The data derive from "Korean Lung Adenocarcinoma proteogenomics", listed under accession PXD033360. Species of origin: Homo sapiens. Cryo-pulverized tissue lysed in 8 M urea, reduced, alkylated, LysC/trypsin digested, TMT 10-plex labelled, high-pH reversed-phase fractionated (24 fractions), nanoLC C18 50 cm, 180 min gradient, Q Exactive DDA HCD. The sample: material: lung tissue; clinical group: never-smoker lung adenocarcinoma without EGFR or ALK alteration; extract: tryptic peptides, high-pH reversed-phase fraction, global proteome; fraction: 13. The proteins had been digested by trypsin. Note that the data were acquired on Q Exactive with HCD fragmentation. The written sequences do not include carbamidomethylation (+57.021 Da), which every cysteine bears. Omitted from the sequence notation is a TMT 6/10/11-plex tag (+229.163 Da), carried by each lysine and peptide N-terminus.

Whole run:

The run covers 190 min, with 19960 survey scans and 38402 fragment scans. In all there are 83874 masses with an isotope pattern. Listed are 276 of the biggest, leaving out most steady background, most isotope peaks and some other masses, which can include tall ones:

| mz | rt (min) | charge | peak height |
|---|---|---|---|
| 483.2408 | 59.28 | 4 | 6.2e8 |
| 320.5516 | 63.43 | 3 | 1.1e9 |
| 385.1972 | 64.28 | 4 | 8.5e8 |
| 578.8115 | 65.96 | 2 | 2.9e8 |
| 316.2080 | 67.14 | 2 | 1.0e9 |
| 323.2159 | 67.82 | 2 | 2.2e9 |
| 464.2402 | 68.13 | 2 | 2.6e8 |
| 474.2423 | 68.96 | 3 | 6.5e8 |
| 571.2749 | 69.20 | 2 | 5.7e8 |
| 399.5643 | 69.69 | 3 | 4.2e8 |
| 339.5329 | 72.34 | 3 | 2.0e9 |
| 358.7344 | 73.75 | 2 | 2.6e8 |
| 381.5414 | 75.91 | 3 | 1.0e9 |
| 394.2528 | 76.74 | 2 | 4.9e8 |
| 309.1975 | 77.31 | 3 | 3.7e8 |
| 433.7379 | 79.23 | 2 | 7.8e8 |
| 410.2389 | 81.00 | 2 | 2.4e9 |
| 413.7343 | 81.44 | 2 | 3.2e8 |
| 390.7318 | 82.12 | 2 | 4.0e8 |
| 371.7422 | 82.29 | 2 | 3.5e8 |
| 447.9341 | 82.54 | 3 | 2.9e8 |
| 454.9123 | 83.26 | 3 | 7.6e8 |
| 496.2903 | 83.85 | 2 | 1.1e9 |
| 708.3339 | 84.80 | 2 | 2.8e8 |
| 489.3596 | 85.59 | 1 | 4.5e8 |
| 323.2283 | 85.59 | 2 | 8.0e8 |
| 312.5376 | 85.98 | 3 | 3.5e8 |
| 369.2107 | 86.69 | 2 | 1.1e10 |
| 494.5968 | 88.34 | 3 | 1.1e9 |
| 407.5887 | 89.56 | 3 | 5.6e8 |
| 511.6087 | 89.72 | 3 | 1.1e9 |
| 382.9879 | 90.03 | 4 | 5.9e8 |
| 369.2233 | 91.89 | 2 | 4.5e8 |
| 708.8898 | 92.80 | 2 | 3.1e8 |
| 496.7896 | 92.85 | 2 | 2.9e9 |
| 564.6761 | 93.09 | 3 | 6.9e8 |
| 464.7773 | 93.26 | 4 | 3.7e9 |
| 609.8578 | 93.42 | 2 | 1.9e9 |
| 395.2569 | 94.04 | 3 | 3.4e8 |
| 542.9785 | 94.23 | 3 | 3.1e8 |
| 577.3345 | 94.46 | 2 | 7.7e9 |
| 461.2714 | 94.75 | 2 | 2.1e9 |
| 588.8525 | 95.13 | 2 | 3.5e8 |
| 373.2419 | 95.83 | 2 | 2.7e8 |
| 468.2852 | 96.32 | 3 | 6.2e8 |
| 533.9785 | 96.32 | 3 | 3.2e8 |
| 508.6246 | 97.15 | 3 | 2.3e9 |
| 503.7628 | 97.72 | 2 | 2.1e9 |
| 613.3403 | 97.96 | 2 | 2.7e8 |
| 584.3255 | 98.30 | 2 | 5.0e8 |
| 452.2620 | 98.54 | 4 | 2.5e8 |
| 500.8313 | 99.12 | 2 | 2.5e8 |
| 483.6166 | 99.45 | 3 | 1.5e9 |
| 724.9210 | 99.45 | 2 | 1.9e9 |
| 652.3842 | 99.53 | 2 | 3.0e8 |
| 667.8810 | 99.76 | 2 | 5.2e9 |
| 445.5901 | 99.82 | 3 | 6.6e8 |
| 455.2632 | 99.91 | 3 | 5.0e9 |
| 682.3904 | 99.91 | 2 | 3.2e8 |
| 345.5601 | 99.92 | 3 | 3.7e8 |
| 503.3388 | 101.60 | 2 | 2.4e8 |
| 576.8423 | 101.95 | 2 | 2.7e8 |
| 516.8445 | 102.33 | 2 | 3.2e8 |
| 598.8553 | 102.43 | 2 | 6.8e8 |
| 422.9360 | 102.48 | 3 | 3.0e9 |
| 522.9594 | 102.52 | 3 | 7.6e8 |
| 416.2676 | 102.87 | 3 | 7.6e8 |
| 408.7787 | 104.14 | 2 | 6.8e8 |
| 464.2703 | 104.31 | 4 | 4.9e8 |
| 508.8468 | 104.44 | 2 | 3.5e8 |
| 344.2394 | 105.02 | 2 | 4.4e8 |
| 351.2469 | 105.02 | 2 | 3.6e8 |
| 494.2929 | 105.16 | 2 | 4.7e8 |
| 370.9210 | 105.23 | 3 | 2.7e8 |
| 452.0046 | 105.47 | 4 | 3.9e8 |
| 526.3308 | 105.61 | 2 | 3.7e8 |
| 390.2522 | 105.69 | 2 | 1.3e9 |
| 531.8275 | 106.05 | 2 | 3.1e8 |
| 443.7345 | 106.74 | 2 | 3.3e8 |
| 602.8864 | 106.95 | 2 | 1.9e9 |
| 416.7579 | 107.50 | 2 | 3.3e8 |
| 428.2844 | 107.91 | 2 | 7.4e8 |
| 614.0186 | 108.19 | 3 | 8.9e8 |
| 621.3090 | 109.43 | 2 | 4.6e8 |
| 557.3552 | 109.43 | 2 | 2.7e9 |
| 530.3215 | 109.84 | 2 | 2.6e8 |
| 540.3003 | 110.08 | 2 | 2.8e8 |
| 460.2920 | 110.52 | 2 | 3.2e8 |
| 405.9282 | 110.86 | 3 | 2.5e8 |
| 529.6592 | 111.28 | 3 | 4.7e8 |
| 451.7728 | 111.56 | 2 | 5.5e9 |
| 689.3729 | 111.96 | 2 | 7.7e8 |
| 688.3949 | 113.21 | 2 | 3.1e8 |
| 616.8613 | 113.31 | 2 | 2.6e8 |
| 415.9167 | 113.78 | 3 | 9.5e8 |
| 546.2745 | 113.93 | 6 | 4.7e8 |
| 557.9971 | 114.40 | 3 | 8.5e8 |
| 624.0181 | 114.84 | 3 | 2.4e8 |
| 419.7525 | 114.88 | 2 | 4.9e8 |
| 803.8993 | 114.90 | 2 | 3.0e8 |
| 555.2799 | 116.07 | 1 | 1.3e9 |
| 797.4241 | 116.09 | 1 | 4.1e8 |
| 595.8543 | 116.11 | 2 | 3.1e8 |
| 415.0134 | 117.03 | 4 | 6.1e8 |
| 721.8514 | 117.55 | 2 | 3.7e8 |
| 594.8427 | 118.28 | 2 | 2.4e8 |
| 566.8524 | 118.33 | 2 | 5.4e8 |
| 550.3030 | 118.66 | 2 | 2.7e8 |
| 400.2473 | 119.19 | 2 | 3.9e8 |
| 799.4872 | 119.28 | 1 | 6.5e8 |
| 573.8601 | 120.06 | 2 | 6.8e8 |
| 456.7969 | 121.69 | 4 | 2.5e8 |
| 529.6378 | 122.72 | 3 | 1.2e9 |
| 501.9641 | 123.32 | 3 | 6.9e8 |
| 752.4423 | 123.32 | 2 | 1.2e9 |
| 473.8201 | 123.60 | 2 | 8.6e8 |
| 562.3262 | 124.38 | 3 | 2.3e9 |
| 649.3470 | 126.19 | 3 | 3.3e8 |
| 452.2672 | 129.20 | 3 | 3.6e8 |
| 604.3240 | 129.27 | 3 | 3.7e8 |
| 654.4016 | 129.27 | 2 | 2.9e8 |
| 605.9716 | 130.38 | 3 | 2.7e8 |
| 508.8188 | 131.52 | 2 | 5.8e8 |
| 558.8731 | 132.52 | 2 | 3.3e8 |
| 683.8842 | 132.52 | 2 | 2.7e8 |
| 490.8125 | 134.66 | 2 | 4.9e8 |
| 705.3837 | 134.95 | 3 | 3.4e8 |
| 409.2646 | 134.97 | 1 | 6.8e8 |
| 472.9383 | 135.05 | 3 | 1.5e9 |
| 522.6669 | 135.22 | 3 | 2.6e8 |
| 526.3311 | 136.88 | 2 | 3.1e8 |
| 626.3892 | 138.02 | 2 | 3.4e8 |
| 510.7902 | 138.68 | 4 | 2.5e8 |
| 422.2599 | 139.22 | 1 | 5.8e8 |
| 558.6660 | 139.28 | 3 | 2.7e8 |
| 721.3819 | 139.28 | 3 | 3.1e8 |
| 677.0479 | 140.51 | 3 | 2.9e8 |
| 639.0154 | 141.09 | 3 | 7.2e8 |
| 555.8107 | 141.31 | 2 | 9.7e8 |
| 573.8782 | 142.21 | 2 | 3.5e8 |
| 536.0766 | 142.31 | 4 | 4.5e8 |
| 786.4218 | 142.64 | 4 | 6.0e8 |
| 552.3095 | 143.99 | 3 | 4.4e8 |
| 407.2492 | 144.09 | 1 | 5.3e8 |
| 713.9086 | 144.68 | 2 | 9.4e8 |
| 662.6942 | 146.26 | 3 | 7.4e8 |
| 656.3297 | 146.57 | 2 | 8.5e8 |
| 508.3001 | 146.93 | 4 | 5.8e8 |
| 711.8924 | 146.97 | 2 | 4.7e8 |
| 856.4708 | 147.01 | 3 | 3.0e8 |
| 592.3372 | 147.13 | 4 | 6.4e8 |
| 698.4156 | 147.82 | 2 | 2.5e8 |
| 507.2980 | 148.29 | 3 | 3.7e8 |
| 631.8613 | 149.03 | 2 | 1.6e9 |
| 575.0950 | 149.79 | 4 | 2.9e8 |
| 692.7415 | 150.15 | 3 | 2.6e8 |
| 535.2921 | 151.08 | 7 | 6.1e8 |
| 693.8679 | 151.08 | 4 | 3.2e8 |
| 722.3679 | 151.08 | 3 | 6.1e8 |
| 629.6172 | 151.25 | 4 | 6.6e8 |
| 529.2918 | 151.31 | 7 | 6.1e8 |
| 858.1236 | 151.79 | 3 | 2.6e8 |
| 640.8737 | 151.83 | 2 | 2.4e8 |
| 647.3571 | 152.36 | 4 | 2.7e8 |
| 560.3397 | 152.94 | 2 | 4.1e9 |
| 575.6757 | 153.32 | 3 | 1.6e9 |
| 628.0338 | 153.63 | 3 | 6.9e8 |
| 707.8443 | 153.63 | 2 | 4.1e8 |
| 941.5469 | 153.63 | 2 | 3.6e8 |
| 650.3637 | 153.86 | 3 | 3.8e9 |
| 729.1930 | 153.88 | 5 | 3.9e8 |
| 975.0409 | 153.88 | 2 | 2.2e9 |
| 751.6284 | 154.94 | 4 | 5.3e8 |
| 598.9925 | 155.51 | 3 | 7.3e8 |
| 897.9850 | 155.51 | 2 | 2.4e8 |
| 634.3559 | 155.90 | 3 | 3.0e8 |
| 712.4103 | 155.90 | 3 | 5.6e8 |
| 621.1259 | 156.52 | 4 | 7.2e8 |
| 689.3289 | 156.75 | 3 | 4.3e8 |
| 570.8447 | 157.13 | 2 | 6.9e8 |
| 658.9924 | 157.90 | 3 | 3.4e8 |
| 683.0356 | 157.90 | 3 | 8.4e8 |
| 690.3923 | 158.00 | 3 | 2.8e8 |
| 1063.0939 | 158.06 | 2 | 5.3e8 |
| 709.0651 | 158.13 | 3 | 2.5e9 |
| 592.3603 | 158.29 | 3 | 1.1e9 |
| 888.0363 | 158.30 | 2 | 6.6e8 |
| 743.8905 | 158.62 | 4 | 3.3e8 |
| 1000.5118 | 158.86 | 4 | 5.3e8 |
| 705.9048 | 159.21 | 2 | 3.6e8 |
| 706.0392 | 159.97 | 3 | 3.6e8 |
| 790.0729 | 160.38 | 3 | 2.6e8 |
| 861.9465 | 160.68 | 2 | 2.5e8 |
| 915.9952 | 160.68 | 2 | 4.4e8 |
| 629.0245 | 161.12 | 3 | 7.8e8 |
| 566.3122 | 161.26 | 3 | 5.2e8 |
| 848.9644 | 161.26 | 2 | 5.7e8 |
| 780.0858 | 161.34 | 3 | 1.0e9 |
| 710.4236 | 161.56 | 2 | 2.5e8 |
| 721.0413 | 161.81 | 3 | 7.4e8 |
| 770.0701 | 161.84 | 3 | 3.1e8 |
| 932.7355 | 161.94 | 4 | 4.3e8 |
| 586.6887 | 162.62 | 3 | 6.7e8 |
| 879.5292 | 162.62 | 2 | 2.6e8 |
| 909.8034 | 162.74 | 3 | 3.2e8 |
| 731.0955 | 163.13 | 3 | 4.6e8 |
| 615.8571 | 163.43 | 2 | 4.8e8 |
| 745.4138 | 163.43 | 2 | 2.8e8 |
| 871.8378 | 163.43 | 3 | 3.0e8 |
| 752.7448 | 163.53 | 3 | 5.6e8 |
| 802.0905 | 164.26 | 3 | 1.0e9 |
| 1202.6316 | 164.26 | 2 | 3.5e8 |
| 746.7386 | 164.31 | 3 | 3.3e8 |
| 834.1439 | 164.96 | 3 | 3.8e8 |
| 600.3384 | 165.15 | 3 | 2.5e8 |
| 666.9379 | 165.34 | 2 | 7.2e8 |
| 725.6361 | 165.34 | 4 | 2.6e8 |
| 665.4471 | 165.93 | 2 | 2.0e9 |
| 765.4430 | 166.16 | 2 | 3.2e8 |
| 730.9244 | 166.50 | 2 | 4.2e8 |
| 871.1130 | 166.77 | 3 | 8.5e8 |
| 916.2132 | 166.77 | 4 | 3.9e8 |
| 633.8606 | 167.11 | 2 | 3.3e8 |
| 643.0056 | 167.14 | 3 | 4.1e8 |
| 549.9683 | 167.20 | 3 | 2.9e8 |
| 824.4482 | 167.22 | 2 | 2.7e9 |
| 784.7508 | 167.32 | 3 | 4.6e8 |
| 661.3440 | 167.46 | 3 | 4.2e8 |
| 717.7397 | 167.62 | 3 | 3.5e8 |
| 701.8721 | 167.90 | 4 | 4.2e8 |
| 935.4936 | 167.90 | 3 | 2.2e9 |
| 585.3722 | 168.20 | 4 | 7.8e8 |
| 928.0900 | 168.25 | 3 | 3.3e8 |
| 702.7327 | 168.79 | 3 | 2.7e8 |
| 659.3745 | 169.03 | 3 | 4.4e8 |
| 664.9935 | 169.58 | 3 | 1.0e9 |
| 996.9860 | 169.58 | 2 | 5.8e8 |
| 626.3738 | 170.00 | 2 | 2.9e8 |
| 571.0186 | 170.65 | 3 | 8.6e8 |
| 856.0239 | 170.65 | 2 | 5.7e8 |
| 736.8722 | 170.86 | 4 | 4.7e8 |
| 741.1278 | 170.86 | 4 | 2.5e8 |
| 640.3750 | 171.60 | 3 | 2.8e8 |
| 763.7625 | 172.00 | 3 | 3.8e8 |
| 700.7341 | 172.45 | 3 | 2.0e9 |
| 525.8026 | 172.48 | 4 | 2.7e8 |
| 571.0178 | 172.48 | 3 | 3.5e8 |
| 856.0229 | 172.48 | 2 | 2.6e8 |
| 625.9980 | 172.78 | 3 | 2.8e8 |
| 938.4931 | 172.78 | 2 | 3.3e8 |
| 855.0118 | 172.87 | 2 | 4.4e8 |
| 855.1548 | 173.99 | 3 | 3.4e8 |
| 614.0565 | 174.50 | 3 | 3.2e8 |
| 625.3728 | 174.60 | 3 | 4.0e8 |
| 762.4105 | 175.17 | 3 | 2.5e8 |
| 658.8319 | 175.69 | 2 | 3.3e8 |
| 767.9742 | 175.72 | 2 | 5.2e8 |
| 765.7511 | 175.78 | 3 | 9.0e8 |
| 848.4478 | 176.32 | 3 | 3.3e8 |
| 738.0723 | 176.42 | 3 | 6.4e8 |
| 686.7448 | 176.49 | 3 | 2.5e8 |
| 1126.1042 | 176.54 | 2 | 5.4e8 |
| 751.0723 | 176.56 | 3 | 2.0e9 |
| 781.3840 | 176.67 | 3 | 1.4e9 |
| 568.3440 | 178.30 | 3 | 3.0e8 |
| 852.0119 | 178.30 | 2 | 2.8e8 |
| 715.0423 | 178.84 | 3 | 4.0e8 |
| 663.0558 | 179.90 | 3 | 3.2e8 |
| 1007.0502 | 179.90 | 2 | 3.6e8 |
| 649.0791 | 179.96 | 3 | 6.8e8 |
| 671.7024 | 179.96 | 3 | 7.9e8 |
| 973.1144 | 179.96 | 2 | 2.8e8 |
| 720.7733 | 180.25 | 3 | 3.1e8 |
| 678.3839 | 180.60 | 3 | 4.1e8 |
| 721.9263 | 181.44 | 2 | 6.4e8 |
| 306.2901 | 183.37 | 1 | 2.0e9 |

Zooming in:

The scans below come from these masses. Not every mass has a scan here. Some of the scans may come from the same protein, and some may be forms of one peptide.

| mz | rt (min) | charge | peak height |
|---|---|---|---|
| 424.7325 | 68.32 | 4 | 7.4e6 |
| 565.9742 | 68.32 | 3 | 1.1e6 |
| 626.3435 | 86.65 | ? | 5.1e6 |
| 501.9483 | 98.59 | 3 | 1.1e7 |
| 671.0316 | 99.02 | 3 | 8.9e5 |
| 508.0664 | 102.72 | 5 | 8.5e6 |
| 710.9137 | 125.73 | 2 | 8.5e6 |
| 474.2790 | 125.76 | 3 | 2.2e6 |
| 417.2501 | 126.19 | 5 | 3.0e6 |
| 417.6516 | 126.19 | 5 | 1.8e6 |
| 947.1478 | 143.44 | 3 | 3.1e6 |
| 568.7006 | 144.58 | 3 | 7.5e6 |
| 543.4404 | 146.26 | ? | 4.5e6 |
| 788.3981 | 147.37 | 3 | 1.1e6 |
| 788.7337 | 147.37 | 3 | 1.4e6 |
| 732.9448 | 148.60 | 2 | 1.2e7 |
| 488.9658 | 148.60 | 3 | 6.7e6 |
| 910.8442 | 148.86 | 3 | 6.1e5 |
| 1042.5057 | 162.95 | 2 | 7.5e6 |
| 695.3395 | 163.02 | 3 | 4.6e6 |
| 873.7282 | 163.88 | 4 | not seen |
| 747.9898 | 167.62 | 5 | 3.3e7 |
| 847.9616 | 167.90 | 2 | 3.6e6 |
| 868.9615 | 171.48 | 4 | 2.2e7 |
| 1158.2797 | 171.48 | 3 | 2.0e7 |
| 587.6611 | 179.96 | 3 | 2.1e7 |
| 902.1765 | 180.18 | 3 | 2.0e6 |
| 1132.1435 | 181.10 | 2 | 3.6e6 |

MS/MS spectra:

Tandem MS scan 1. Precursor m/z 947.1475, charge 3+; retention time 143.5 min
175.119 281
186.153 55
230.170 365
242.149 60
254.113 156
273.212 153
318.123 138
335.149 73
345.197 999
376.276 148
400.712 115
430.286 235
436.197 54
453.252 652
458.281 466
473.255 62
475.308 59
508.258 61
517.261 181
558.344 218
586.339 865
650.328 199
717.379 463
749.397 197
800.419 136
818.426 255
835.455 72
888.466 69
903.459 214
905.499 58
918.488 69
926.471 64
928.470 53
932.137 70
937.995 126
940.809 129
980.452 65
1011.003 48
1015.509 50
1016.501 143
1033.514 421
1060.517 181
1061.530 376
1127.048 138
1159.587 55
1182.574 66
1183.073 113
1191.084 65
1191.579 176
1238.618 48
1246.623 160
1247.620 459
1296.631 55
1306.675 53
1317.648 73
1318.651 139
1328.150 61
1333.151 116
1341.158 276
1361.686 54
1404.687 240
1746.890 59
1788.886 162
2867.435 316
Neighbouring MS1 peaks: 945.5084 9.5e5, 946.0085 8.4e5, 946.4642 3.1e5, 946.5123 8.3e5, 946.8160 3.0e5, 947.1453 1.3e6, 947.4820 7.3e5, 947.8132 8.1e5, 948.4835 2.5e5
Assigned peaks:
345.197: b1
586.339: b3
458.281: b2
717.379: b4
1247.620: y23^2+
1061.530: y20^2+
230.170: intact tag
175.119: y1
818.426: b5
430.286: a2
558.344: a3
1191.579: y22^2+ 13C
1318.651: b10
1127.048: y21^2+
318.123: y2-17
800.419: b5-18
940.809: precursor-18^3+
1183.073: y22-17^2+ 13C
335.149: y2
1182.574: y22-17^2+
1191.084: y22^2+
242.149: internal IQ
928.470: b6-18
1011.003: y19^2+
1238.618: y23-18^2+
Top candidate: DIQMTQTPSSLSASLGDRVSISCR picked at isotope +1
Confidence: 90%

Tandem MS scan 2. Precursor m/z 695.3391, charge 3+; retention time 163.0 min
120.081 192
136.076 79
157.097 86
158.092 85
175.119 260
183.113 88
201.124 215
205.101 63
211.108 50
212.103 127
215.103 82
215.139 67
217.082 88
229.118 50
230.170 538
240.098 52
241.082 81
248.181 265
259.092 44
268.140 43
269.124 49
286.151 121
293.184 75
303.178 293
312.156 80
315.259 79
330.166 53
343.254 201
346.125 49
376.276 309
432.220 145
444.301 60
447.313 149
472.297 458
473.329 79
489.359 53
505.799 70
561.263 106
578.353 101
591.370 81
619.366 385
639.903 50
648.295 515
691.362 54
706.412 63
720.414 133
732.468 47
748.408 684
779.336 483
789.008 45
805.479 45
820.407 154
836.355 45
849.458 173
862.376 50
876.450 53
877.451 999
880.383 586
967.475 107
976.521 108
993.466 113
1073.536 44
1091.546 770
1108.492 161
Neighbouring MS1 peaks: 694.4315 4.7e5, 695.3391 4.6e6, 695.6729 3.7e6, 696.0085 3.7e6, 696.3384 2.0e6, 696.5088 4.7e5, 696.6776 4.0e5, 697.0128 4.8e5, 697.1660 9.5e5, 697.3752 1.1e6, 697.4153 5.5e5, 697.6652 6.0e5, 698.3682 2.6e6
Assigned peaks:
877.451: b5
1091.546: b7
748.408: b4
880.383: y7
230.170: intact tag
648.295: y5
779.336: y6
472.297: b2
619.366: b3
303.178: y2
175.119: y1
201.124: internal EV-28
343.254: b1
120.081: immonium F
849.458: a5
1108.492: y9
432.220: y3
720.414: a4
286.151: y2-17
993.466: y8
976.521: b6
561.263: y4
217.082: internal SE
158.092: y1-17
215.103: internal VD
241.082: internal EE-18
591.370: a3
312.156: internal DIT-18
315.259: a1
215.139: internal IT
444.301: a2
330.166: internal DIT
229.118: internal EV
211.108: internal EV-18
862.376: y7-18
346.125: internal SEE
1073.536: b7-18
259.092: internal EE
Top candidate: IEFEEVDITMSEEQR
Confidence: 99%

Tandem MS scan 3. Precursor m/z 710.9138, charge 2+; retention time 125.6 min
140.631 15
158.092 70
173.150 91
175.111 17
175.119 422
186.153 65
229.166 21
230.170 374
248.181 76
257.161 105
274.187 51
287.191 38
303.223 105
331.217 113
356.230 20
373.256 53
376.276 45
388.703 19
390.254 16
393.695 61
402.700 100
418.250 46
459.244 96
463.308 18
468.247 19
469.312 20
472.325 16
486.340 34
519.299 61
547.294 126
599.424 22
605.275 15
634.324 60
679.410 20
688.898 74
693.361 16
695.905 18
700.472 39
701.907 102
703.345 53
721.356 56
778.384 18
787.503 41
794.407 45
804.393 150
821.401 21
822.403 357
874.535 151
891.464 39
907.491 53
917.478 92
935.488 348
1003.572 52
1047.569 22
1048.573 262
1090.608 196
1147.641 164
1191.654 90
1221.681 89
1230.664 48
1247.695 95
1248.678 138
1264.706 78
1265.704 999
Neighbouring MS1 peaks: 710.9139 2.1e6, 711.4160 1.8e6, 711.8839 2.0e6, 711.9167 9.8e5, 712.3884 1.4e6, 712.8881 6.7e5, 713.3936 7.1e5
Assigned peaks:
175.119: y1
230.170: intact tag
822.403: b6
935.488: b7
1048.573: b8
1090.608: y10
1147.641: b9
874.535: y8
804.393: b6-18
547.294: b3
331.217: b1
257.161: y2-17
303.223: a1
701.907: precursor-18^2+
917.478: b7-18
158.092: y1-17
519.299: a3
634.324: b4
721.356: b5
373.256: y3
907.491: a7
703.345: b5-18
1003.572: y9
274.187: y2
418.250: b2
794.407: a6
787.503: y7
700.472: y6
486.340: y4
599.424: y5
469.312: y4-17
356.230: y3-17
390.254: a2
693.361: a5
Top candidate: TSESSTILVVR
Confidence: 99%

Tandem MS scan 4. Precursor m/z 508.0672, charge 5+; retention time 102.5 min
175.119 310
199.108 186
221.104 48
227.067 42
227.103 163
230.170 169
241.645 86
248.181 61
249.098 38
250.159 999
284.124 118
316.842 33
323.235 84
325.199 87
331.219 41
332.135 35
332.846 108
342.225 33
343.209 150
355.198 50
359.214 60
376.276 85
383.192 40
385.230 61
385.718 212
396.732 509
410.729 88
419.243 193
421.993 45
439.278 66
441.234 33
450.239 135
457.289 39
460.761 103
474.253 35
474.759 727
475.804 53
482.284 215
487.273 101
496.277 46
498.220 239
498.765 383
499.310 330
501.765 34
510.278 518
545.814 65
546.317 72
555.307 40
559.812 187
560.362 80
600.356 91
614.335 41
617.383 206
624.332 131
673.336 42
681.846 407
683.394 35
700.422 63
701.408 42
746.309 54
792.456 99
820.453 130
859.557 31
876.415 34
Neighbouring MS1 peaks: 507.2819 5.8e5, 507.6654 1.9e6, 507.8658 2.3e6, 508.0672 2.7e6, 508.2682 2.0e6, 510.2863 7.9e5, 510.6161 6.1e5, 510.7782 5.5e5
Assigned peaks:
250.159: y4^2+
498.765: y9^2+
499.310: y4
175.119: y1
498.220: internal PEGVD
482.284: y4-17
385.718: y7^2+
230.170: intact tag
450.239: y8^2+
820.453: b5-64
284.124: internal PEG
332.846: y9^3+
487.273: b2
600.356: b3
325.199: internal PAR
241.645: y4-17^2+
385.230: y3-17
359.214: b1
331.219: y2
614.335: y5
383.192: internal PEGV
555.307: y10^2+
683.394: b4-64
441.234: y8-18^2+
Top candidate: EQLM(+15.99)HQAVEDLPEGVDPARR picked at isotope +1
Confidence: 90%

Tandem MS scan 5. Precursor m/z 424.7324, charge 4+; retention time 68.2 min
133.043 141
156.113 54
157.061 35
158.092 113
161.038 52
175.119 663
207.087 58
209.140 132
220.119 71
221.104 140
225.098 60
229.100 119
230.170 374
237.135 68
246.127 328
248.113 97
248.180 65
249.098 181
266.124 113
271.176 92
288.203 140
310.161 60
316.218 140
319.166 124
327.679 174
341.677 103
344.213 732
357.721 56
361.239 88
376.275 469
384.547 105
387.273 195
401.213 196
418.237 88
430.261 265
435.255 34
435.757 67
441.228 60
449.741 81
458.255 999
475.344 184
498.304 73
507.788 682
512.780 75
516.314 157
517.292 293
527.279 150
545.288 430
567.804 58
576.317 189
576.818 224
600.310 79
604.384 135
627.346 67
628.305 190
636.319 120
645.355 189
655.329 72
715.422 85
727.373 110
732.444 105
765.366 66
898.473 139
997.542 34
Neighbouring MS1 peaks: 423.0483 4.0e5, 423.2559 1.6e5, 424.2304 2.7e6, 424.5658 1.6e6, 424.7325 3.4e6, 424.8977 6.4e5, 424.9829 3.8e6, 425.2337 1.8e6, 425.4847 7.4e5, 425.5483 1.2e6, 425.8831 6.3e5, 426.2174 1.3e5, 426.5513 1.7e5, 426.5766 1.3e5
Assigned peaks:
458.255: b2
344.213: b1
507.788: y8^2+
175.119: y1
545.288: b3
230.170: intact tag
517.292: a3
430.261: a2
576.818: y9^2+ 13C
387.273: y3
645.355: y5
576.317: y9^2+
516.314: y4
527.279: b3-18
288.203: y2
316.218: a1
898.473: y7-17
209.140: internal HV-28
158.092: y1-17
384.547: y9^3+
341.677: b4^2+
271.176: y2-17
449.741: y7-17^2+
498.304: y4-18
655.329: b9^2+
237.135: internal HV
627.346: y5-18
225.098: internal SH
441.228: b2-17
567.804: y9-17^2+
207.087: internal SH-18
997.542: y8-17
Top candidate: NNSHVNREEVIR
Confidence: 99%

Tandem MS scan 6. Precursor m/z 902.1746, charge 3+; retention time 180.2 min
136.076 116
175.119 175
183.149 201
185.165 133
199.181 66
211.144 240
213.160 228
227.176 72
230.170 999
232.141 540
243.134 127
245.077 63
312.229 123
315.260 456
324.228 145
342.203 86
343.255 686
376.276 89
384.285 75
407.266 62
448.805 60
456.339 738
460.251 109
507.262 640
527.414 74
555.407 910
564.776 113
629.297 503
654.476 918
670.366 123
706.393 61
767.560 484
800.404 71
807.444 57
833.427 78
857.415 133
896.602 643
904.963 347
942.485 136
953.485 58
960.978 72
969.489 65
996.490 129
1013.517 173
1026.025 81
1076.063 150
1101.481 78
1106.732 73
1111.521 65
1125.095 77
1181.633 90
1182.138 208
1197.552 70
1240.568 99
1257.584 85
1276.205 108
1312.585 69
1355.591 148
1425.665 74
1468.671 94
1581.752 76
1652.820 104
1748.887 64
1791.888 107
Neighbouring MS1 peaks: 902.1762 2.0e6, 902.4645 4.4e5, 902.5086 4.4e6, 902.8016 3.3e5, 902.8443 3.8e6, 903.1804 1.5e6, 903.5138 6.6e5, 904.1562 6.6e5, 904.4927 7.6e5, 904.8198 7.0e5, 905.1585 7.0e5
Assigned peaks:
230.170: intact tag
654.476: b4
555.407: b3
456.339: b2
343.255: b1
896.602: b6
507.262: y8^2+
232.141: y2
629.297: y10^2+
767.560: b5
315.260: a1
904.963: y15^2+
211.144: internal PL
213.160: internal LV
1182.138: y20^2+ 13C
183.149: internal PL-28
175.119: y1
1013.517: y8
1355.591: y11-17
324.228: internal PLL
185.165: internal LV-28
996.490: y8-17
243.134: internal IE
312.229: internal LVV
670.366: y6-17
136.076: immonium Y
564.776: y9^2+
460.251: y4
1791.888: y15-17
1240.568: y10-17
1468.671: y12-17
1181.633: y20^2+
342.203: internal VIE
1257.584: y10
1026.025: y17^2+
833.427: y7-17
1125.095: y19^2+
1581.752: y13-17
527.414: a3
1106.732: b8
227.176: internal LL
960.978: y16-17^2+
199.181: internal LL-28
969.489: y16^2+
1111.521: y9-17
245.077: internal DE
Top candidate: ILVVIEPLLIDEDYYARVEGR
Confidence: 99%

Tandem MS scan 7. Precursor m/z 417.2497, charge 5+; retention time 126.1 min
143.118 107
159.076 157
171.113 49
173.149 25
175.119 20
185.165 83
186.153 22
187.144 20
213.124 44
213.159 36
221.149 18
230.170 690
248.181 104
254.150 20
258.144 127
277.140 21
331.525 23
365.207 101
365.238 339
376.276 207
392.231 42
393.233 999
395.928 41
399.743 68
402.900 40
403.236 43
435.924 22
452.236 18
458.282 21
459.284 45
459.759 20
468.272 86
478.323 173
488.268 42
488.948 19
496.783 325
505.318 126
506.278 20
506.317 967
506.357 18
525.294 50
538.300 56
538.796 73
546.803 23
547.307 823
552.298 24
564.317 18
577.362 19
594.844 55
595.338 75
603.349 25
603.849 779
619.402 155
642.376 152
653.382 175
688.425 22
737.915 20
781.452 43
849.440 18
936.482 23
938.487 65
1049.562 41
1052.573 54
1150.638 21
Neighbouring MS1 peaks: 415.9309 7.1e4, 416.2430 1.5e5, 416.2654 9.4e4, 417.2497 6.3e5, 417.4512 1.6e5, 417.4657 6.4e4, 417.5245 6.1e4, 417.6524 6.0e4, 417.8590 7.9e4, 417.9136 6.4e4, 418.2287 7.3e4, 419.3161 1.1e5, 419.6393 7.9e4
Assigned peaks:
393.233: b1
506.317: b2
547.307: y7^2+
603.849: y8^2+
230.170: intact tag
365.238: a1
496.783: y6^2+
376.276: y1
653.382: y9^2+
478.323: a2
159.076: internal SA
619.402: b3
642.376: y3
258.144: internal SAV
505.318: y2
143.118: internal AV-28
365.207: y7^3+
468.272: y5^2+
185.165: internal VL-28
595.338: y8-17^2+
538.796: y7-17^2+
399.743: y4^2+
538.300: y7-18^2+
594.844: y8-18^2+
171.113: internal AV
781.452: y4-17
403.236: y8^3+ 13C
488.268: y6-17^2+
402.900: y8^3+
213.159: internal VL
331.525: y6^3+
688.425: b4-18
435.924: y9^3+
459.759: y5-17^2+
452.236: internal TGHR
Top candidate: YLLSAVLTGHRHEK
Confidence: 99%

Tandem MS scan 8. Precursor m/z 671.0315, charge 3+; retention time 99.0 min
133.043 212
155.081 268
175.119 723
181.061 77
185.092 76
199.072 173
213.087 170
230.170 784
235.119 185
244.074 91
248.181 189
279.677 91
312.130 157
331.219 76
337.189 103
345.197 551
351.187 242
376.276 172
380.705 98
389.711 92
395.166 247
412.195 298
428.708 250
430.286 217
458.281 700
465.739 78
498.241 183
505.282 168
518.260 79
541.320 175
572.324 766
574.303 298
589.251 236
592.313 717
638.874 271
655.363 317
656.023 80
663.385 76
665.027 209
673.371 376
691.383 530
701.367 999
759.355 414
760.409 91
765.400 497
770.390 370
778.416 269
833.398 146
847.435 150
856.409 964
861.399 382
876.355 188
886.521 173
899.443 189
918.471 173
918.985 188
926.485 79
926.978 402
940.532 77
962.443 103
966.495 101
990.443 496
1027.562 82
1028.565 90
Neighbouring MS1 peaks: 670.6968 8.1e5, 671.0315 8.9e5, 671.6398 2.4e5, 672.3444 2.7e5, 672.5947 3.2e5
Assigned peaks:
230.170: intact tag
175.119: y1
592.313: b4
691.383: b5
673.371: b5-18
655.363: y6-17
574.303: b4-18
778.416: b6
665.027: precursor-17^3+
541.320: y5-17
886.521: y8
505.282: b3
847.435: b7-18
966.495: b8
279.677: y5^2+
760.409: b6-18
1028.565: y10-17 13C
1027.562: y10-17
940.532: y9-17
663.385: a5
331.219: b1
Top candidate: TSSSVSSTSATINGGLRR picked at isotope +1
Confidence: 99%

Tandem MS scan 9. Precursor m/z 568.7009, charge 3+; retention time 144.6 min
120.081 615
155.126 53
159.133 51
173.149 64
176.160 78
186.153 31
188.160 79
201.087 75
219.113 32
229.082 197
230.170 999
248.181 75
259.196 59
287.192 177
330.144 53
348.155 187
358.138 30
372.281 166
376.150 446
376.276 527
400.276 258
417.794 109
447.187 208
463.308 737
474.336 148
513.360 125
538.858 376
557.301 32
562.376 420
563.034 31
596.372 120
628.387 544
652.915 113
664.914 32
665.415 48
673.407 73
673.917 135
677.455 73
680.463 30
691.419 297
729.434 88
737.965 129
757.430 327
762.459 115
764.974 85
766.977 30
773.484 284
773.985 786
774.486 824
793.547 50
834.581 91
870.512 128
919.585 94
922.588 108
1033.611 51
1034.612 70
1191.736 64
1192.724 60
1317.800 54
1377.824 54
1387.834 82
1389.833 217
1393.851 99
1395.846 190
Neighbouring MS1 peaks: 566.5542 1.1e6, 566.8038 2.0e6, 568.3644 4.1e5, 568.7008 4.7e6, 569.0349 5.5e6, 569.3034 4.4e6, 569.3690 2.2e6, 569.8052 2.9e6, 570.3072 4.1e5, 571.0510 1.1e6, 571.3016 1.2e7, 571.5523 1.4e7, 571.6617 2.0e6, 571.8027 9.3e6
Assigned peaks:
230.170: intact tag
628.387: b4
376.276: y1
538.858: y5^2+
757.430: b5
400.276: b2
287.192: b1
372.281: a2
474.336: y4^2+
870.512: b6
513.360: b3
596.372: y6^2+
652.915: y7^2+
417.794: y3^2+
834.581: y3
729.434: a5
1191.736: y6
259.196: a1
665.415: b8^2+ 13C
664.914: b8^2+
Top candidate: GLIDEITKK
Confidence: 99%

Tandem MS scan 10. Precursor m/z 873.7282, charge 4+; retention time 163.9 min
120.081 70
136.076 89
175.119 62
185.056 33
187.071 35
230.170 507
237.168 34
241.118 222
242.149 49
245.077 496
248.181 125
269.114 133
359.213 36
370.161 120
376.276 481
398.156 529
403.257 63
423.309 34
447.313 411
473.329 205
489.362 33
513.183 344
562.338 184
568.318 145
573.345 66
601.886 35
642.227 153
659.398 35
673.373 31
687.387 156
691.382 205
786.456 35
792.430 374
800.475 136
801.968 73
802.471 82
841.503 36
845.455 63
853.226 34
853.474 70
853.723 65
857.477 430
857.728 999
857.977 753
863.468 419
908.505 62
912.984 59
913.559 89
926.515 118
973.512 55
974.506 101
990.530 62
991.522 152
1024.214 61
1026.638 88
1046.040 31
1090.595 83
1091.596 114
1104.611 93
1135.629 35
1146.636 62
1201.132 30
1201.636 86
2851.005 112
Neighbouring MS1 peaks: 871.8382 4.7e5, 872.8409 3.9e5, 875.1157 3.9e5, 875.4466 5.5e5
Assigned peaks:
230.170: intact tag
376.276: y1
687.387: b4
568.318: y8^2+
800.475: b5
136.076: immonium Y
913.559: b6
1026.638: b7
573.345: b3
403.257: y5^2+
912.984: y14^2+
973.512: y24^3+
359.213: b1
1135.629: y8
Top candidate: ETLNLLLPEIMP(+15.99)GLIQGYDNSESSVRK picked at isotope +1
Confidence: 55%
Other possibilities: ETLNLLLPEIM(+15.99)PGLIQGYDNSESSVRK picked at isotope +1 (confidence 30%); something else (confidence 15%)

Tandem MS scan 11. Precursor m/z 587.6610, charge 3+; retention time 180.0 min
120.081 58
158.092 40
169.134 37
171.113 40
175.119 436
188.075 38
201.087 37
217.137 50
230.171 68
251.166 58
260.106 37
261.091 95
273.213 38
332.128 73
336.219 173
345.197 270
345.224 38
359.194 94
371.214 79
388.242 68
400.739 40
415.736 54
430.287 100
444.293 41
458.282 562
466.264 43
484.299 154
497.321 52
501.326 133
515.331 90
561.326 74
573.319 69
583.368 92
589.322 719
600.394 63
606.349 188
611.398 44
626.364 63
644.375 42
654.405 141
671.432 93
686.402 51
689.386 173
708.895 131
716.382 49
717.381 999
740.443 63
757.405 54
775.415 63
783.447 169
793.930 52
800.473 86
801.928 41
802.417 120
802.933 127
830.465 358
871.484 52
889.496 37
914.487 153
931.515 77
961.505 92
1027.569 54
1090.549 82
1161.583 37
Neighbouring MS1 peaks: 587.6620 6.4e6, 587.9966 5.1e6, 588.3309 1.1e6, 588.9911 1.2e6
Assigned peaks:
717.381: b4
589.322: b3
458.282: b2
175.119: y1
830.465: b5
345.197: b1
689.386: a4
336.219: y6^2+
783.447: y7-17
484.299: y4-17
914.487: y8-17
654.405: y6-17
501.326: y4
708.895: y12^2+
430.287: a2
261.091: internal ME
671.432: y6
961.505: b6
583.368: y5-17
800.473: y7
1090.549: b7
371.214: y3-17
931.515: y8
561.326: a3
332.128: internal MEA
230.171: intact tag
388.242: y3
600.394: y5
251.166: y4^2+
1027.569: y9-17
793.930: b12^2+
466.264: y8^2+
400.739: y7^2+
158.092: y1-17
171.113: internal AV
1161.583: b8
201.087: internal EA
260.106: internal MQ
Top candidate: DLMQIMEAVLGRR
Confidence: 99%

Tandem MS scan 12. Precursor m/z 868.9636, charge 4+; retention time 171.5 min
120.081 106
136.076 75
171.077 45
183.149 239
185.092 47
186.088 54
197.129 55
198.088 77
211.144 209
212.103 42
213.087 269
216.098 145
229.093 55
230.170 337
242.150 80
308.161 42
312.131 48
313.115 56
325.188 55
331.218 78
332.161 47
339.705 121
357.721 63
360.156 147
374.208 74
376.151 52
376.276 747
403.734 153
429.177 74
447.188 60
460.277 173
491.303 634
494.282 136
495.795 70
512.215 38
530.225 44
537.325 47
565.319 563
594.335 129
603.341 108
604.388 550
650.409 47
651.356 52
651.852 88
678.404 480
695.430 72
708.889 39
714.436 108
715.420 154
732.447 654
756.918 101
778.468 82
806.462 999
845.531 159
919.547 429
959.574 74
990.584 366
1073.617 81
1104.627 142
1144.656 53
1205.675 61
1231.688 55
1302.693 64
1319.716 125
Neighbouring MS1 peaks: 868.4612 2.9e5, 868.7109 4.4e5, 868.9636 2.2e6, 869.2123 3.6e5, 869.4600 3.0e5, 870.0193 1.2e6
Assigned peaks:
806.462: b5
376.276: y1
732.447: y4
491.303: y2
565.319: b3
604.388: y3
678.404: b4
919.547: b6
990.584: b7
230.170: intact tag
213.087: internal PD
183.149: internal PL-28
211.144: internal PL
845.531: y5
715.420: y4-17
360.156: internal PDF
216.098: internal NT
1104.627: b8
494.282: b2
1319.716: b10
714.436: y4-18
120.081: immonium F
778.468: a5
1073.617: y7
242.150: internal LQ
331.218: b1
198.088: internal NT-18
136.076: immonium Y
959.574: y6
374.208: internal PLY
1302.693: b10-17
357.721: y4-18^2+
1205.675: b9
447.188: internal PDFS
325.188: internal NPL
229.093: internal NN
1231.688: y9
186.088: internal AN
1144.656: y8
376.151: internal YPD
537.325: a3
185.092: internal PD-28
650.409: a4
212.103: internal NP
Top candidate: TYALQLANTNPLYPDFSTSANNIQIDK picked at isotope +2
Confidence: 99%

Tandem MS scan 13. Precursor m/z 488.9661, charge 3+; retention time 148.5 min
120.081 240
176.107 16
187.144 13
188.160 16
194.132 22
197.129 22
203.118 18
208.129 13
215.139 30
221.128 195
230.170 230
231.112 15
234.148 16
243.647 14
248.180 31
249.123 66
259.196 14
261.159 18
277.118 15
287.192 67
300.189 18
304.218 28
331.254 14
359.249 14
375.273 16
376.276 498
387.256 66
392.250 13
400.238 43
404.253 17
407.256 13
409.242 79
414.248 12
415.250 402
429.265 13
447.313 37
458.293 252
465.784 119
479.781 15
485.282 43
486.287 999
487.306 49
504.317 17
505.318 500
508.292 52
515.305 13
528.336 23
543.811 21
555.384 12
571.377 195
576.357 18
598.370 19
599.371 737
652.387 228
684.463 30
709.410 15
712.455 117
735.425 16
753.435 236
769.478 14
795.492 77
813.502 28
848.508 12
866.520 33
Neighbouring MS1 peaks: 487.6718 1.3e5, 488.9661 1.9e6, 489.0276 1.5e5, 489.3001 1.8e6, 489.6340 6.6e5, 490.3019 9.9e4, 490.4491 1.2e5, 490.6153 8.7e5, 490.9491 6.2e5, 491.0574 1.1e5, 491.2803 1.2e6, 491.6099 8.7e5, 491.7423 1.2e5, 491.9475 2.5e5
Assigned peaks:
486.287: b3
599.371: b4
505.318: y2
376.276: y1
415.250: b2
458.293: a3
120.081: immonium F
753.435: y4
230.170: intact tag
652.387: y3
221.128: internal TF-28
571.377: a4
712.455: b5
795.492: b6-18
287.192: b1
249.123: internal TF
387.256: a2
487.306: y2-18
866.520: y5
215.139: internal IT
684.463: a5
813.502: b6
197.129: internal IT-18
735.425: y4-18
277.118: internal FE
231.112: internal TF-18
259.196: a1
359.249: y1-17
187.144: internal IT-28
848.508: y5-18
Top candidate: GQALITFEK
Confidence: 99%

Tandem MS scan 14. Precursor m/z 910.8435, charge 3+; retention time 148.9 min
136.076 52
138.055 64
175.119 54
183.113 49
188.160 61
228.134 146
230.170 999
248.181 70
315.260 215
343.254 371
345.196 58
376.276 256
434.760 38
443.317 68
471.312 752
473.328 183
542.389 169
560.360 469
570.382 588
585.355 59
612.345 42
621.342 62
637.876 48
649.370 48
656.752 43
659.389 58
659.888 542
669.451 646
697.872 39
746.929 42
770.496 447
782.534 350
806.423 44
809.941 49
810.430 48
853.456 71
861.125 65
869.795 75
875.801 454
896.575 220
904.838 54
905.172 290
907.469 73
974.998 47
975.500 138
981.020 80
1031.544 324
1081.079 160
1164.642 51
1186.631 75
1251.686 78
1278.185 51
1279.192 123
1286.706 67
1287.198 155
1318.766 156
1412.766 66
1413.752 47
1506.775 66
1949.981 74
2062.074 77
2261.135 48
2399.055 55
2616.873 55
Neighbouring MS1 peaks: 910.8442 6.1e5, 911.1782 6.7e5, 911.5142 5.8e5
Assigned peaks:
230.170: intact tag
471.312: b2
669.451: b4
570.382: b3
659.888: y10^2+
560.360: y3
770.496: y5
343.254: b1
782.534: b5
1031.544: y17^2+
905.172: precursor-17^3+
376.276: y1
896.575: b6
315.260: a1
542.389: a3
1081.079: y18^2+
1318.766: y10
228.134: internal QV
981.020: b16^2+
2062.074: y17
853.456: y14^2+
443.317: a2
1412.766: b11
904.838: precursor-18^3+
136.076: immonium Y
809.941: y13^2+
974.998: y16^2+
Top candidate: LQVVLNESNADTYAGRPLPSK
Confidence: 98%

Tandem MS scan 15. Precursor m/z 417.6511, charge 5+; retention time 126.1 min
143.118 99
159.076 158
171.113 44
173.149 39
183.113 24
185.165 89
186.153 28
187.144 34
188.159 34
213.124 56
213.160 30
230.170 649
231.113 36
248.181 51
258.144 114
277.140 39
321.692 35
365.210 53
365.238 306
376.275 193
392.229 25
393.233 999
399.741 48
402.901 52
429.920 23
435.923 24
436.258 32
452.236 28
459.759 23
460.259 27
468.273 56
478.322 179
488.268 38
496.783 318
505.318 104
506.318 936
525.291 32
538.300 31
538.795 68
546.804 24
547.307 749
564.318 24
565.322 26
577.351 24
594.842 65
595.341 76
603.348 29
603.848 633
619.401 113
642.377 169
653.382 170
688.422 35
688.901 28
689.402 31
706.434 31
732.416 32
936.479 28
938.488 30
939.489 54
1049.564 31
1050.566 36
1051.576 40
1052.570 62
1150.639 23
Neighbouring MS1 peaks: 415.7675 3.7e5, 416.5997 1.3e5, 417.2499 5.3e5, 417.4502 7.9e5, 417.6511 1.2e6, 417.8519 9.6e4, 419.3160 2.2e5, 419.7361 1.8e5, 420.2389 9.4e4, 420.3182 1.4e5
Assigned peaks:
393.233: b1
506.318: b2
547.307: y7^2+
230.170: intact tag
603.848: y8^2+
496.783: y6^2+
365.238: a1
376.275: y1
478.322: a2
653.382: y9^2+
642.377: y3
159.076: internal SA
258.144: internal SAV
619.401: b3
505.318: y2
143.118: internal AV-28
185.165: internal VL-28
595.341: y8-17^2+
538.795: y7-17^2+
594.842: y8-18^2+
468.273: y5^2+
365.210: y7^3+
402.901: y8^3+
399.741: y4^2+
171.113: internal AV
488.268: y6-17^2+
321.692: y3^2+
688.422: b4-18
732.416: y11^2+
436.258: y9^3+ 13C
538.300: y7-18^2+
706.434: b4
689.402: y10^2+ 13C
213.160: internal VL
452.236: internal TGHR
688.901: y10^2+
460.259: y5-17^2+ 13C
435.923: y9^3+
459.759: y5-17^2+
Top candidate: YLLSAVLTGHRHEK picked at isotope +2
Confidence: 99%

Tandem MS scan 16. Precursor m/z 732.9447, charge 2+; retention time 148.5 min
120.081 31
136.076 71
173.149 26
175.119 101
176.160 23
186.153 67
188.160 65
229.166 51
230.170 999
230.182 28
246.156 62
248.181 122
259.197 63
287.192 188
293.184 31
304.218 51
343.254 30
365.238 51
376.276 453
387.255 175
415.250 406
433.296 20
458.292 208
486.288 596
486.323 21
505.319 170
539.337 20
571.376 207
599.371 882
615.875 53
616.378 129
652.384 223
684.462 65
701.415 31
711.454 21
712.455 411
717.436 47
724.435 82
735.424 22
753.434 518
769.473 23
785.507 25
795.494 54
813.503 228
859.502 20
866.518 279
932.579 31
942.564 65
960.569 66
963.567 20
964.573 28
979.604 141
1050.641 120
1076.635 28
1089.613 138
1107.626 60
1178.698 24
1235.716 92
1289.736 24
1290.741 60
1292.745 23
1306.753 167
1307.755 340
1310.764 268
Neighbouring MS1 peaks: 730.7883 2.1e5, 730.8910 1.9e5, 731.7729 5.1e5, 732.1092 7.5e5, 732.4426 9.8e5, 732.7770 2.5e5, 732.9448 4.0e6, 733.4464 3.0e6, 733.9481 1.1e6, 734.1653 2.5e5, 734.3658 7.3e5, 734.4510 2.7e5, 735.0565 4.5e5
The same neutral mass as scan 13, at another charge and at about the same time. Recurring here: that scan's b4, b5, b6, y1, y2, y3, y4 and y5.
Assigned peaks:
230.170: intact tag
599.371: b4
486.288: b3
753.434: y4
376.276: y1
712.455: b5
415.250: b2
866.518: y5
813.503: b6
652.384: y3
458.292: a3
571.376: a4
287.192: b1
387.255: a2
505.319: y2
979.604: y6
1089.613: b8
1050.641: y7
724.435: precursor-17^2+
960.569: b7
684.462: a5
942.564: b7-18
259.197: a1
795.494: b6-18
932.579: a7
120.081: immonium F
785.507: a6
1178.698: y8
735.424: y4-18
Top candidate: GQALITFEK
Confidence: 99%

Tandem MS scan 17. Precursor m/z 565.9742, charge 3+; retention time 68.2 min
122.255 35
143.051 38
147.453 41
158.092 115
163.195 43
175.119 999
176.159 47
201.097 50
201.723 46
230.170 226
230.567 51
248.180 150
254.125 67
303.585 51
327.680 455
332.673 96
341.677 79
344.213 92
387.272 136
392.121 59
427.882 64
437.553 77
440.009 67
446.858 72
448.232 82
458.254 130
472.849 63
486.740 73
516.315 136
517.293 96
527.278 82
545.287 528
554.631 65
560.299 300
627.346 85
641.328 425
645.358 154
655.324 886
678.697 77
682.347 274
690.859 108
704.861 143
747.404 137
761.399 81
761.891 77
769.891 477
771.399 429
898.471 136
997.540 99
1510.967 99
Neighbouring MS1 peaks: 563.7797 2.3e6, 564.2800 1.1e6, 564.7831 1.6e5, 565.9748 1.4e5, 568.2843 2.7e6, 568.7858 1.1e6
Same neutral mass as scan 5, in a different charge state and at about the same time. The peaks in common include scan 5's b2, b3, b4^2+, b9^2+, y1, y3, y4 and y5.
Assigned peaks:
175.119: y1
655.324: b9^2+
545.287: b3
560.299: precursor-17^3+
682.347: b4
230.170: intact tag
645.358: y5
704.861: b10^2+
387.272: y3
516.315: y4
898.471: y7-17
458.254: b2
158.092: y1-17
997.540: y8-17
332.673: b4-18^2+
517.293: a3
344.213: b1
627.346: y5-18
527.278: b3-18
448.232: b6^2+
761.399: b11^2+
341.677: b4^2+
Top candidate: NNSHVNREEVIR
Confidence: 99%

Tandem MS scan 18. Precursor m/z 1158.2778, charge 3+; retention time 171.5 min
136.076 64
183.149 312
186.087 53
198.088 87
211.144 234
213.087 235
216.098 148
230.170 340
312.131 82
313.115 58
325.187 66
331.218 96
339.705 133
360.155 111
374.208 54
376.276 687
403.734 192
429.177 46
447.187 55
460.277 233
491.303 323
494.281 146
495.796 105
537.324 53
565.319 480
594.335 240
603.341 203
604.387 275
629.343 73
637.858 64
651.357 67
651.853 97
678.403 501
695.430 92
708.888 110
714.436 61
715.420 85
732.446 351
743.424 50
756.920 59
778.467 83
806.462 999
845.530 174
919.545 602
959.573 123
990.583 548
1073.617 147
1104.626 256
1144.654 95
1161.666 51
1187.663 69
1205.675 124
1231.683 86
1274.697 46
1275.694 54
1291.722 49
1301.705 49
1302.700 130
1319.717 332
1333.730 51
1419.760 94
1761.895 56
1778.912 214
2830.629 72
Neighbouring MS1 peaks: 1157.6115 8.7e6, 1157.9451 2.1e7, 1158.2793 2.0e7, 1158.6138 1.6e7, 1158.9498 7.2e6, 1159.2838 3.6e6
Assigned peaks:
806.462: b5
376.276: y1
919.545: b6
990.583: b7
678.403: b4
565.319: b3
732.446: y4
230.170: intact tag
1319.717: b10
491.303: y2
183.149: internal PL-28
604.387: y3
1104.626: b8
213.087: internal PD
211.144: internal PL
1778.912: y14
845.530: y5
216.098: internal NT
1073.617: y7
494.281: b2
1302.700: b10-17
1205.675: b9
959.573: y6
360.155: internal PDF
331.218: b1
1144.654: y8
1419.760: y11
198.088: internal NT-18
1231.683: y9
715.420: y4-17
778.467: a5
1187.663: b9-18
325.187: internal NPL
136.076: immonium Y
714.436: y4-18
1761.895: y14-17
447.187: internal PDFS
374.208: internal PLY
537.324: a3
186.087: internal AN
1291.722: a10
1301.705: b10-18
Top candidate: TYALQLANTNPLYPDFSTSANNIQIDK picked at isotope +2
Confidence: 99%

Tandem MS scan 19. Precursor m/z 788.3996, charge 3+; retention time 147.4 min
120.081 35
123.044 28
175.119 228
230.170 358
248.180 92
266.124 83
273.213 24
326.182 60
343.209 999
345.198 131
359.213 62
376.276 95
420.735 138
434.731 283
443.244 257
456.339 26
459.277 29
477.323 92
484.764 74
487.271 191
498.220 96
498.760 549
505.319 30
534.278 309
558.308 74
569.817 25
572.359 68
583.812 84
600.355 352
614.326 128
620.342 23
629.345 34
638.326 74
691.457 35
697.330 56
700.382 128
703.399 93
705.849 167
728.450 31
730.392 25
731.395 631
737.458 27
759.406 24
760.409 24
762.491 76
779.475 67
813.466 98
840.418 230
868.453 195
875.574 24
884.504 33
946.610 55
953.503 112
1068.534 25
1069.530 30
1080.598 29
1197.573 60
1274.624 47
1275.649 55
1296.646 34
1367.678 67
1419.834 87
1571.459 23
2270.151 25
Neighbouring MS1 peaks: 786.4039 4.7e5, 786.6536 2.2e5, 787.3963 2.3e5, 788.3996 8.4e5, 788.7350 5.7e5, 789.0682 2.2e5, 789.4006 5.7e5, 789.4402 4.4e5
Assigned peaks:
343.209: y3
731.395: b4
498.760: b6^2+
230.170: intact tag
600.355: b3
534.278: b7^2+
434.731: b5^2+
840.418: y8
175.119: y1
868.453: b5
487.271: b2
705.849: b10^2+
614.326: y6
953.503: y9
498.220: internal PEGVD
703.399: a4
583.812: b8^2+
266.124: internal HQ
572.359: a3
1367.678: y13
359.213: b1
1197.573: y11
326.182: y3-17
697.330: b10-17^2+
1296.646: y12
1069.530: y10 13C
459.277: a2
1068.534: y10
Top candidate: EQLMHQAVEDLPEGVDPAR
Confidence: 99%

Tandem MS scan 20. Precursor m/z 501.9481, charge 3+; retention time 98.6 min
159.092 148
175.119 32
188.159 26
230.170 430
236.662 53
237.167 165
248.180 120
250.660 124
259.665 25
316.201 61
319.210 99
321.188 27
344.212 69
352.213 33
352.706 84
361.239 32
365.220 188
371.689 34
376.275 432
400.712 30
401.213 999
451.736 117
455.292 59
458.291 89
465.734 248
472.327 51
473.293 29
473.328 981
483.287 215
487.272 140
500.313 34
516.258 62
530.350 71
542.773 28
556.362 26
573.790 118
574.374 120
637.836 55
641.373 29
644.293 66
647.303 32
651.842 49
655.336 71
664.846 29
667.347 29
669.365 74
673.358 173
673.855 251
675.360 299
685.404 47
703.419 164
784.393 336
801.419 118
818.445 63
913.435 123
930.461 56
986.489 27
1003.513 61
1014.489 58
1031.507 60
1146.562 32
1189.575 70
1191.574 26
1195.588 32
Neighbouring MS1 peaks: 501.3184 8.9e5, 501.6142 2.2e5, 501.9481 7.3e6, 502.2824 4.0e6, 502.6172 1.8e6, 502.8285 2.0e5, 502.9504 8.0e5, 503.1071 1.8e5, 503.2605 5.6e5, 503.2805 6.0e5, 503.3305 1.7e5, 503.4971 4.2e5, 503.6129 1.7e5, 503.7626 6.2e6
Assigned peaks:
401.213: b4^2+
473.328: y2
376.275: y1
230.170: intact tag
784.393: b4-17
465.734: b5^2+
483.287: b2-17
237.167: y2^2+
703.419: y4
159.092: immonium W
250.660: b2^2+
913.435: b5-17
574.374: y3
801.419: b4
669.365: b3-17
344.212: b1
818.445: y5
516.258: b6^2+
1003.513: a6
1031.507: b6
1014.489: b6-17
930.461: b5
685.404: y4-18
500.313: b2
352.213: y4^2+
556.362: y3-18
Top candidate: NRWDETPK
Confidence: 99%

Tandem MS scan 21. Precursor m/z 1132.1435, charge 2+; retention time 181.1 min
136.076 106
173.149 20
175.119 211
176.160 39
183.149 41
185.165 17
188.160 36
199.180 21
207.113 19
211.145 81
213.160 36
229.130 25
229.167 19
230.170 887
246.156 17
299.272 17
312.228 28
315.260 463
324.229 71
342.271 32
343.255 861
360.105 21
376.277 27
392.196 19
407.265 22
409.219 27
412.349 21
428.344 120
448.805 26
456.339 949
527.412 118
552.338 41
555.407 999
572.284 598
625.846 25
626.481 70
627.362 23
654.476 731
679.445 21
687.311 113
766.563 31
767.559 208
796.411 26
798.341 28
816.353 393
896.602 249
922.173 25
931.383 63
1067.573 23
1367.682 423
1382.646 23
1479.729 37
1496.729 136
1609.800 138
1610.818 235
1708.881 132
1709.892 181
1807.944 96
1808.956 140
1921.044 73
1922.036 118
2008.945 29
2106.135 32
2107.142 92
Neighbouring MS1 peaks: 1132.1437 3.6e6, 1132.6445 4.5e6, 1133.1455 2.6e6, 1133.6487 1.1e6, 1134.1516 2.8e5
Relative to scan 6, the neutral mass is about 441.23 Da lighter. The peaks in common include that scan's b1, b2, b3, b4, b5, b6 and y1. Moved by the same mass: that scan's y8 to 572.284 (y4 here), y10 to 816.353 (y6 here).
Assigned peaks:
555.407: b3
456.339: b2
230.170: intact tag
343.255: b1
654.476: b4
572.284: y4
315.260: a1
1367.682: y11
816.353: y6
896.602: b6
175.119: y1
767.559: b5
1709.892: y14 13C
1808.956: y15 13C
1609.800: y13
1496.729: y12
1708.881: y14
428.344: a2
527.412: a3
1922.036: y16 13C
687.311: y5
136.076: immonium Y
1807.944: y15
211.145: internal PL
1921.044: y16
324.229: internal PLL
626.481: a4
931.383: y7
183.149: internal PL-28
552.338: internal PLLID
213.160: internal LV
312.228: internal LVV
798.341: y6-18
409.219: y3
796.411: y13-18^2+
229.130: y2-17
360.105: internal DED
392.196: y3-17
185.165: internal LV-28
246.156: y2
Top candidate: ILVVIEPLLIDEDYYAR
Confidence: 99%

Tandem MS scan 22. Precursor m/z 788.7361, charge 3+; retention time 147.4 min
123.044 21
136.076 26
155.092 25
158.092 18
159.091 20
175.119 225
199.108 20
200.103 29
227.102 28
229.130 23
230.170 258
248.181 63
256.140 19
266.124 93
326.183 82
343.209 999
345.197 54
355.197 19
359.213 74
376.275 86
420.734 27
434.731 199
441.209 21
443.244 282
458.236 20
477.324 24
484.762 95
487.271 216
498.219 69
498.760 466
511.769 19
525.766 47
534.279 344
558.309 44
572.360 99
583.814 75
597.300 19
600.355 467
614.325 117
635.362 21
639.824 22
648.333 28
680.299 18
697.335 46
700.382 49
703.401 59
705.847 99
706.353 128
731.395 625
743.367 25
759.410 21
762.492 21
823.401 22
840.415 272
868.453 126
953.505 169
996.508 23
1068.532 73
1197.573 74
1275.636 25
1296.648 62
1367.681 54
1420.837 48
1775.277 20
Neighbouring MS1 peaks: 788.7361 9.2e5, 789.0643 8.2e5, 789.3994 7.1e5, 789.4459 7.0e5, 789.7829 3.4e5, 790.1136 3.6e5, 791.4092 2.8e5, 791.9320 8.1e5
Assigned peaks:
343.209: y3
731.395: b4
600.355: b3
498.760: b6^2+
534.279: b7^2+
840.415: y8
230.170: intact tag
175.119: y1
487.271: b2
434.731: b5^2+
953.505: y9
706.353: b10^2+ 13C
868.453: b5
614.325: y6
705.847: b10^2+
572.360: a3
266.124: internal HQ
326.183: y3-17
583.814: b8^2+
359.213: b1
1197.573: y11
1068.532: y10
498.219: internal PEGVD
1296.648: y12
703.401: a4
1367.681: y13
525.766: b7-17^2+
697.335: b10-17^2+
200.103: internal QA
227.102: internal PE
648.333: b9^2+
743.367: y7
229.130: y2-17
996.508: b6
639.824: b9-17^2+
823.401: y8-17
441.209: y4-17
458.236: y4
199.108: internal PE-28
597.300: y6-17
158.092: y1-17
Top candidate: EQLMHQAVEDLPEGVDPAR picked at isotope +1
Confidence: 99%

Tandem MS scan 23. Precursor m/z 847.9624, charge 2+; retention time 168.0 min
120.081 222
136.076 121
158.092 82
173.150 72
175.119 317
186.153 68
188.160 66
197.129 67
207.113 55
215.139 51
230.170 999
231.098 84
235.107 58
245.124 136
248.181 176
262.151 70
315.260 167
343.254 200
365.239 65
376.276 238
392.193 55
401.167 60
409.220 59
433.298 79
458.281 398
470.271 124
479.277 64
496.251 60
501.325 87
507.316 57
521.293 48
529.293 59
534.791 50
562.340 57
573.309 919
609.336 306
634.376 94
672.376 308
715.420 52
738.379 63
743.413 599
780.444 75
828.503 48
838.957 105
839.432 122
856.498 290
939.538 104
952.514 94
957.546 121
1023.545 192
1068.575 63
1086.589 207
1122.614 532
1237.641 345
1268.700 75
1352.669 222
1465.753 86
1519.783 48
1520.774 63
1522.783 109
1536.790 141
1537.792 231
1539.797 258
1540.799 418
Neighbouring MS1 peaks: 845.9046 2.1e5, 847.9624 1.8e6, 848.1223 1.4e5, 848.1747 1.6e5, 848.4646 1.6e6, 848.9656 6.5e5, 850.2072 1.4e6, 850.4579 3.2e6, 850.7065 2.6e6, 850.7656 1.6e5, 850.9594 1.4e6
Assigned peaks: no assignments
Top candidate: unidentified

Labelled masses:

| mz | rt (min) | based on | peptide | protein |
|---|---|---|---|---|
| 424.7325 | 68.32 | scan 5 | NNSHVNREEVIR | THUMPD1 |
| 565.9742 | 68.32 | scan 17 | NNSHVNREEVIR | THUMPD1 |
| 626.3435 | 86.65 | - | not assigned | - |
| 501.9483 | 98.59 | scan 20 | NRWDETPK | SF3B1 |
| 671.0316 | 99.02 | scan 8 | TSSSVSSTSATINGGLRR picked at isotope +1 | VILL |
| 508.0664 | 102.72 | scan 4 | EQLM(+15.99)HQAVEDLPEGVDPARR picked at isotope +1 | VILL |
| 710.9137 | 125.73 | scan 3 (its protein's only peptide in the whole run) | TSESSTILVVR | SPANXB1 (or a close relative) (rests on one peptide) |
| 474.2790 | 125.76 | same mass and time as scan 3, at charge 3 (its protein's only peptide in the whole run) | TSESSTILVVR | SPANXB1 (or a close relative) (rests on one peptide) |
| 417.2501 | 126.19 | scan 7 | YLLSAVLTGHRHEK | EMILIN1 |
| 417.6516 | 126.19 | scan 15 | YLLSAVLTGHRHEK picked at isotope +2 | EMILIN1 |
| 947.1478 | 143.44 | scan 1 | DIQMTQTPSSLSASLGDRVSISCR picked at isotope +1 | - |
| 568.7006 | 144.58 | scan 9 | GLIDEITKK | NMI |
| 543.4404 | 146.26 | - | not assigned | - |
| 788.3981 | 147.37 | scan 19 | EQLMHQAVEDLPEGVDPAR | VILL |
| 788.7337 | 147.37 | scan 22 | EQLMHQAVEDLPEGVDPAR picked at isotope +1 | VILL |
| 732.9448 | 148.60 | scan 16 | GQALITFEK | NMI |
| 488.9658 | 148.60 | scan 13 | GQALITFEK | NMI |
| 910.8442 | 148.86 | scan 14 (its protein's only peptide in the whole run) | LQVVLNESNADTYAGRPLPSK | SMCHD1 (rests on one peptide) |
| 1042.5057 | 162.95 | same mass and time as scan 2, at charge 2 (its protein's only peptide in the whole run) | IEFEEVDITMSEEQR | SH3BGRL2 (rests on one peptide) |
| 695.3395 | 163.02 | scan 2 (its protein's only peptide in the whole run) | IEFEEVDITMSEEQR | SH3BGRL2 (rests on one peptide) |
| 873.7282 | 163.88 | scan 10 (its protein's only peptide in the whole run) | ETLNLLLPEIMP(+15.99)GLIQGYDNSESSVRK picked at isotope +1 (site uncertain) | CLASP2 (rests on one peptide) |
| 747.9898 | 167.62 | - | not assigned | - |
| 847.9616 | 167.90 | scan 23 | not assigned | - |
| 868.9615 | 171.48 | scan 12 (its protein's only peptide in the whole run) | TYALQLANTNPLYPDFSTSANNIQIDK picked at isotope +2 | GALK2 (rests on one peptide) |
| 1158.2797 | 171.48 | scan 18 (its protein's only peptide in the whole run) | TYALQLANTNPLYPDFSTSANNIQIDK picked at isotope +2 | GALK2 (rests on one peptide) |
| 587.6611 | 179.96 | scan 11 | DLMQIMEAVLGRR | VILL |
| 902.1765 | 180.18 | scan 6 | ILVVIEPLLIDEDYYARVEGR | SF3B1 |
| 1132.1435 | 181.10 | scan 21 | ILVVIEPLLIDEDYYAR | SF3B1 |

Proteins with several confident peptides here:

- Scans 4, 8, 11, 19 and 22: 4 peptides of Villin-like protein (VILL, O15195). These scans cover residues 218-230 and 781-818 of its 856 residues.
- Scans 6, 20 and 21: 3 peptides of Splicing factor 3B subunit 1 (SF3B1, O75533). These scans cover residues 291-298 and 574-594 of its 1304 residues.
- Scans 9, 13 and 16: 2 peptides of N-myc-interactor (NMI, Q13287). These scans cover residues 28-36 and 103-111 of its 307 residues.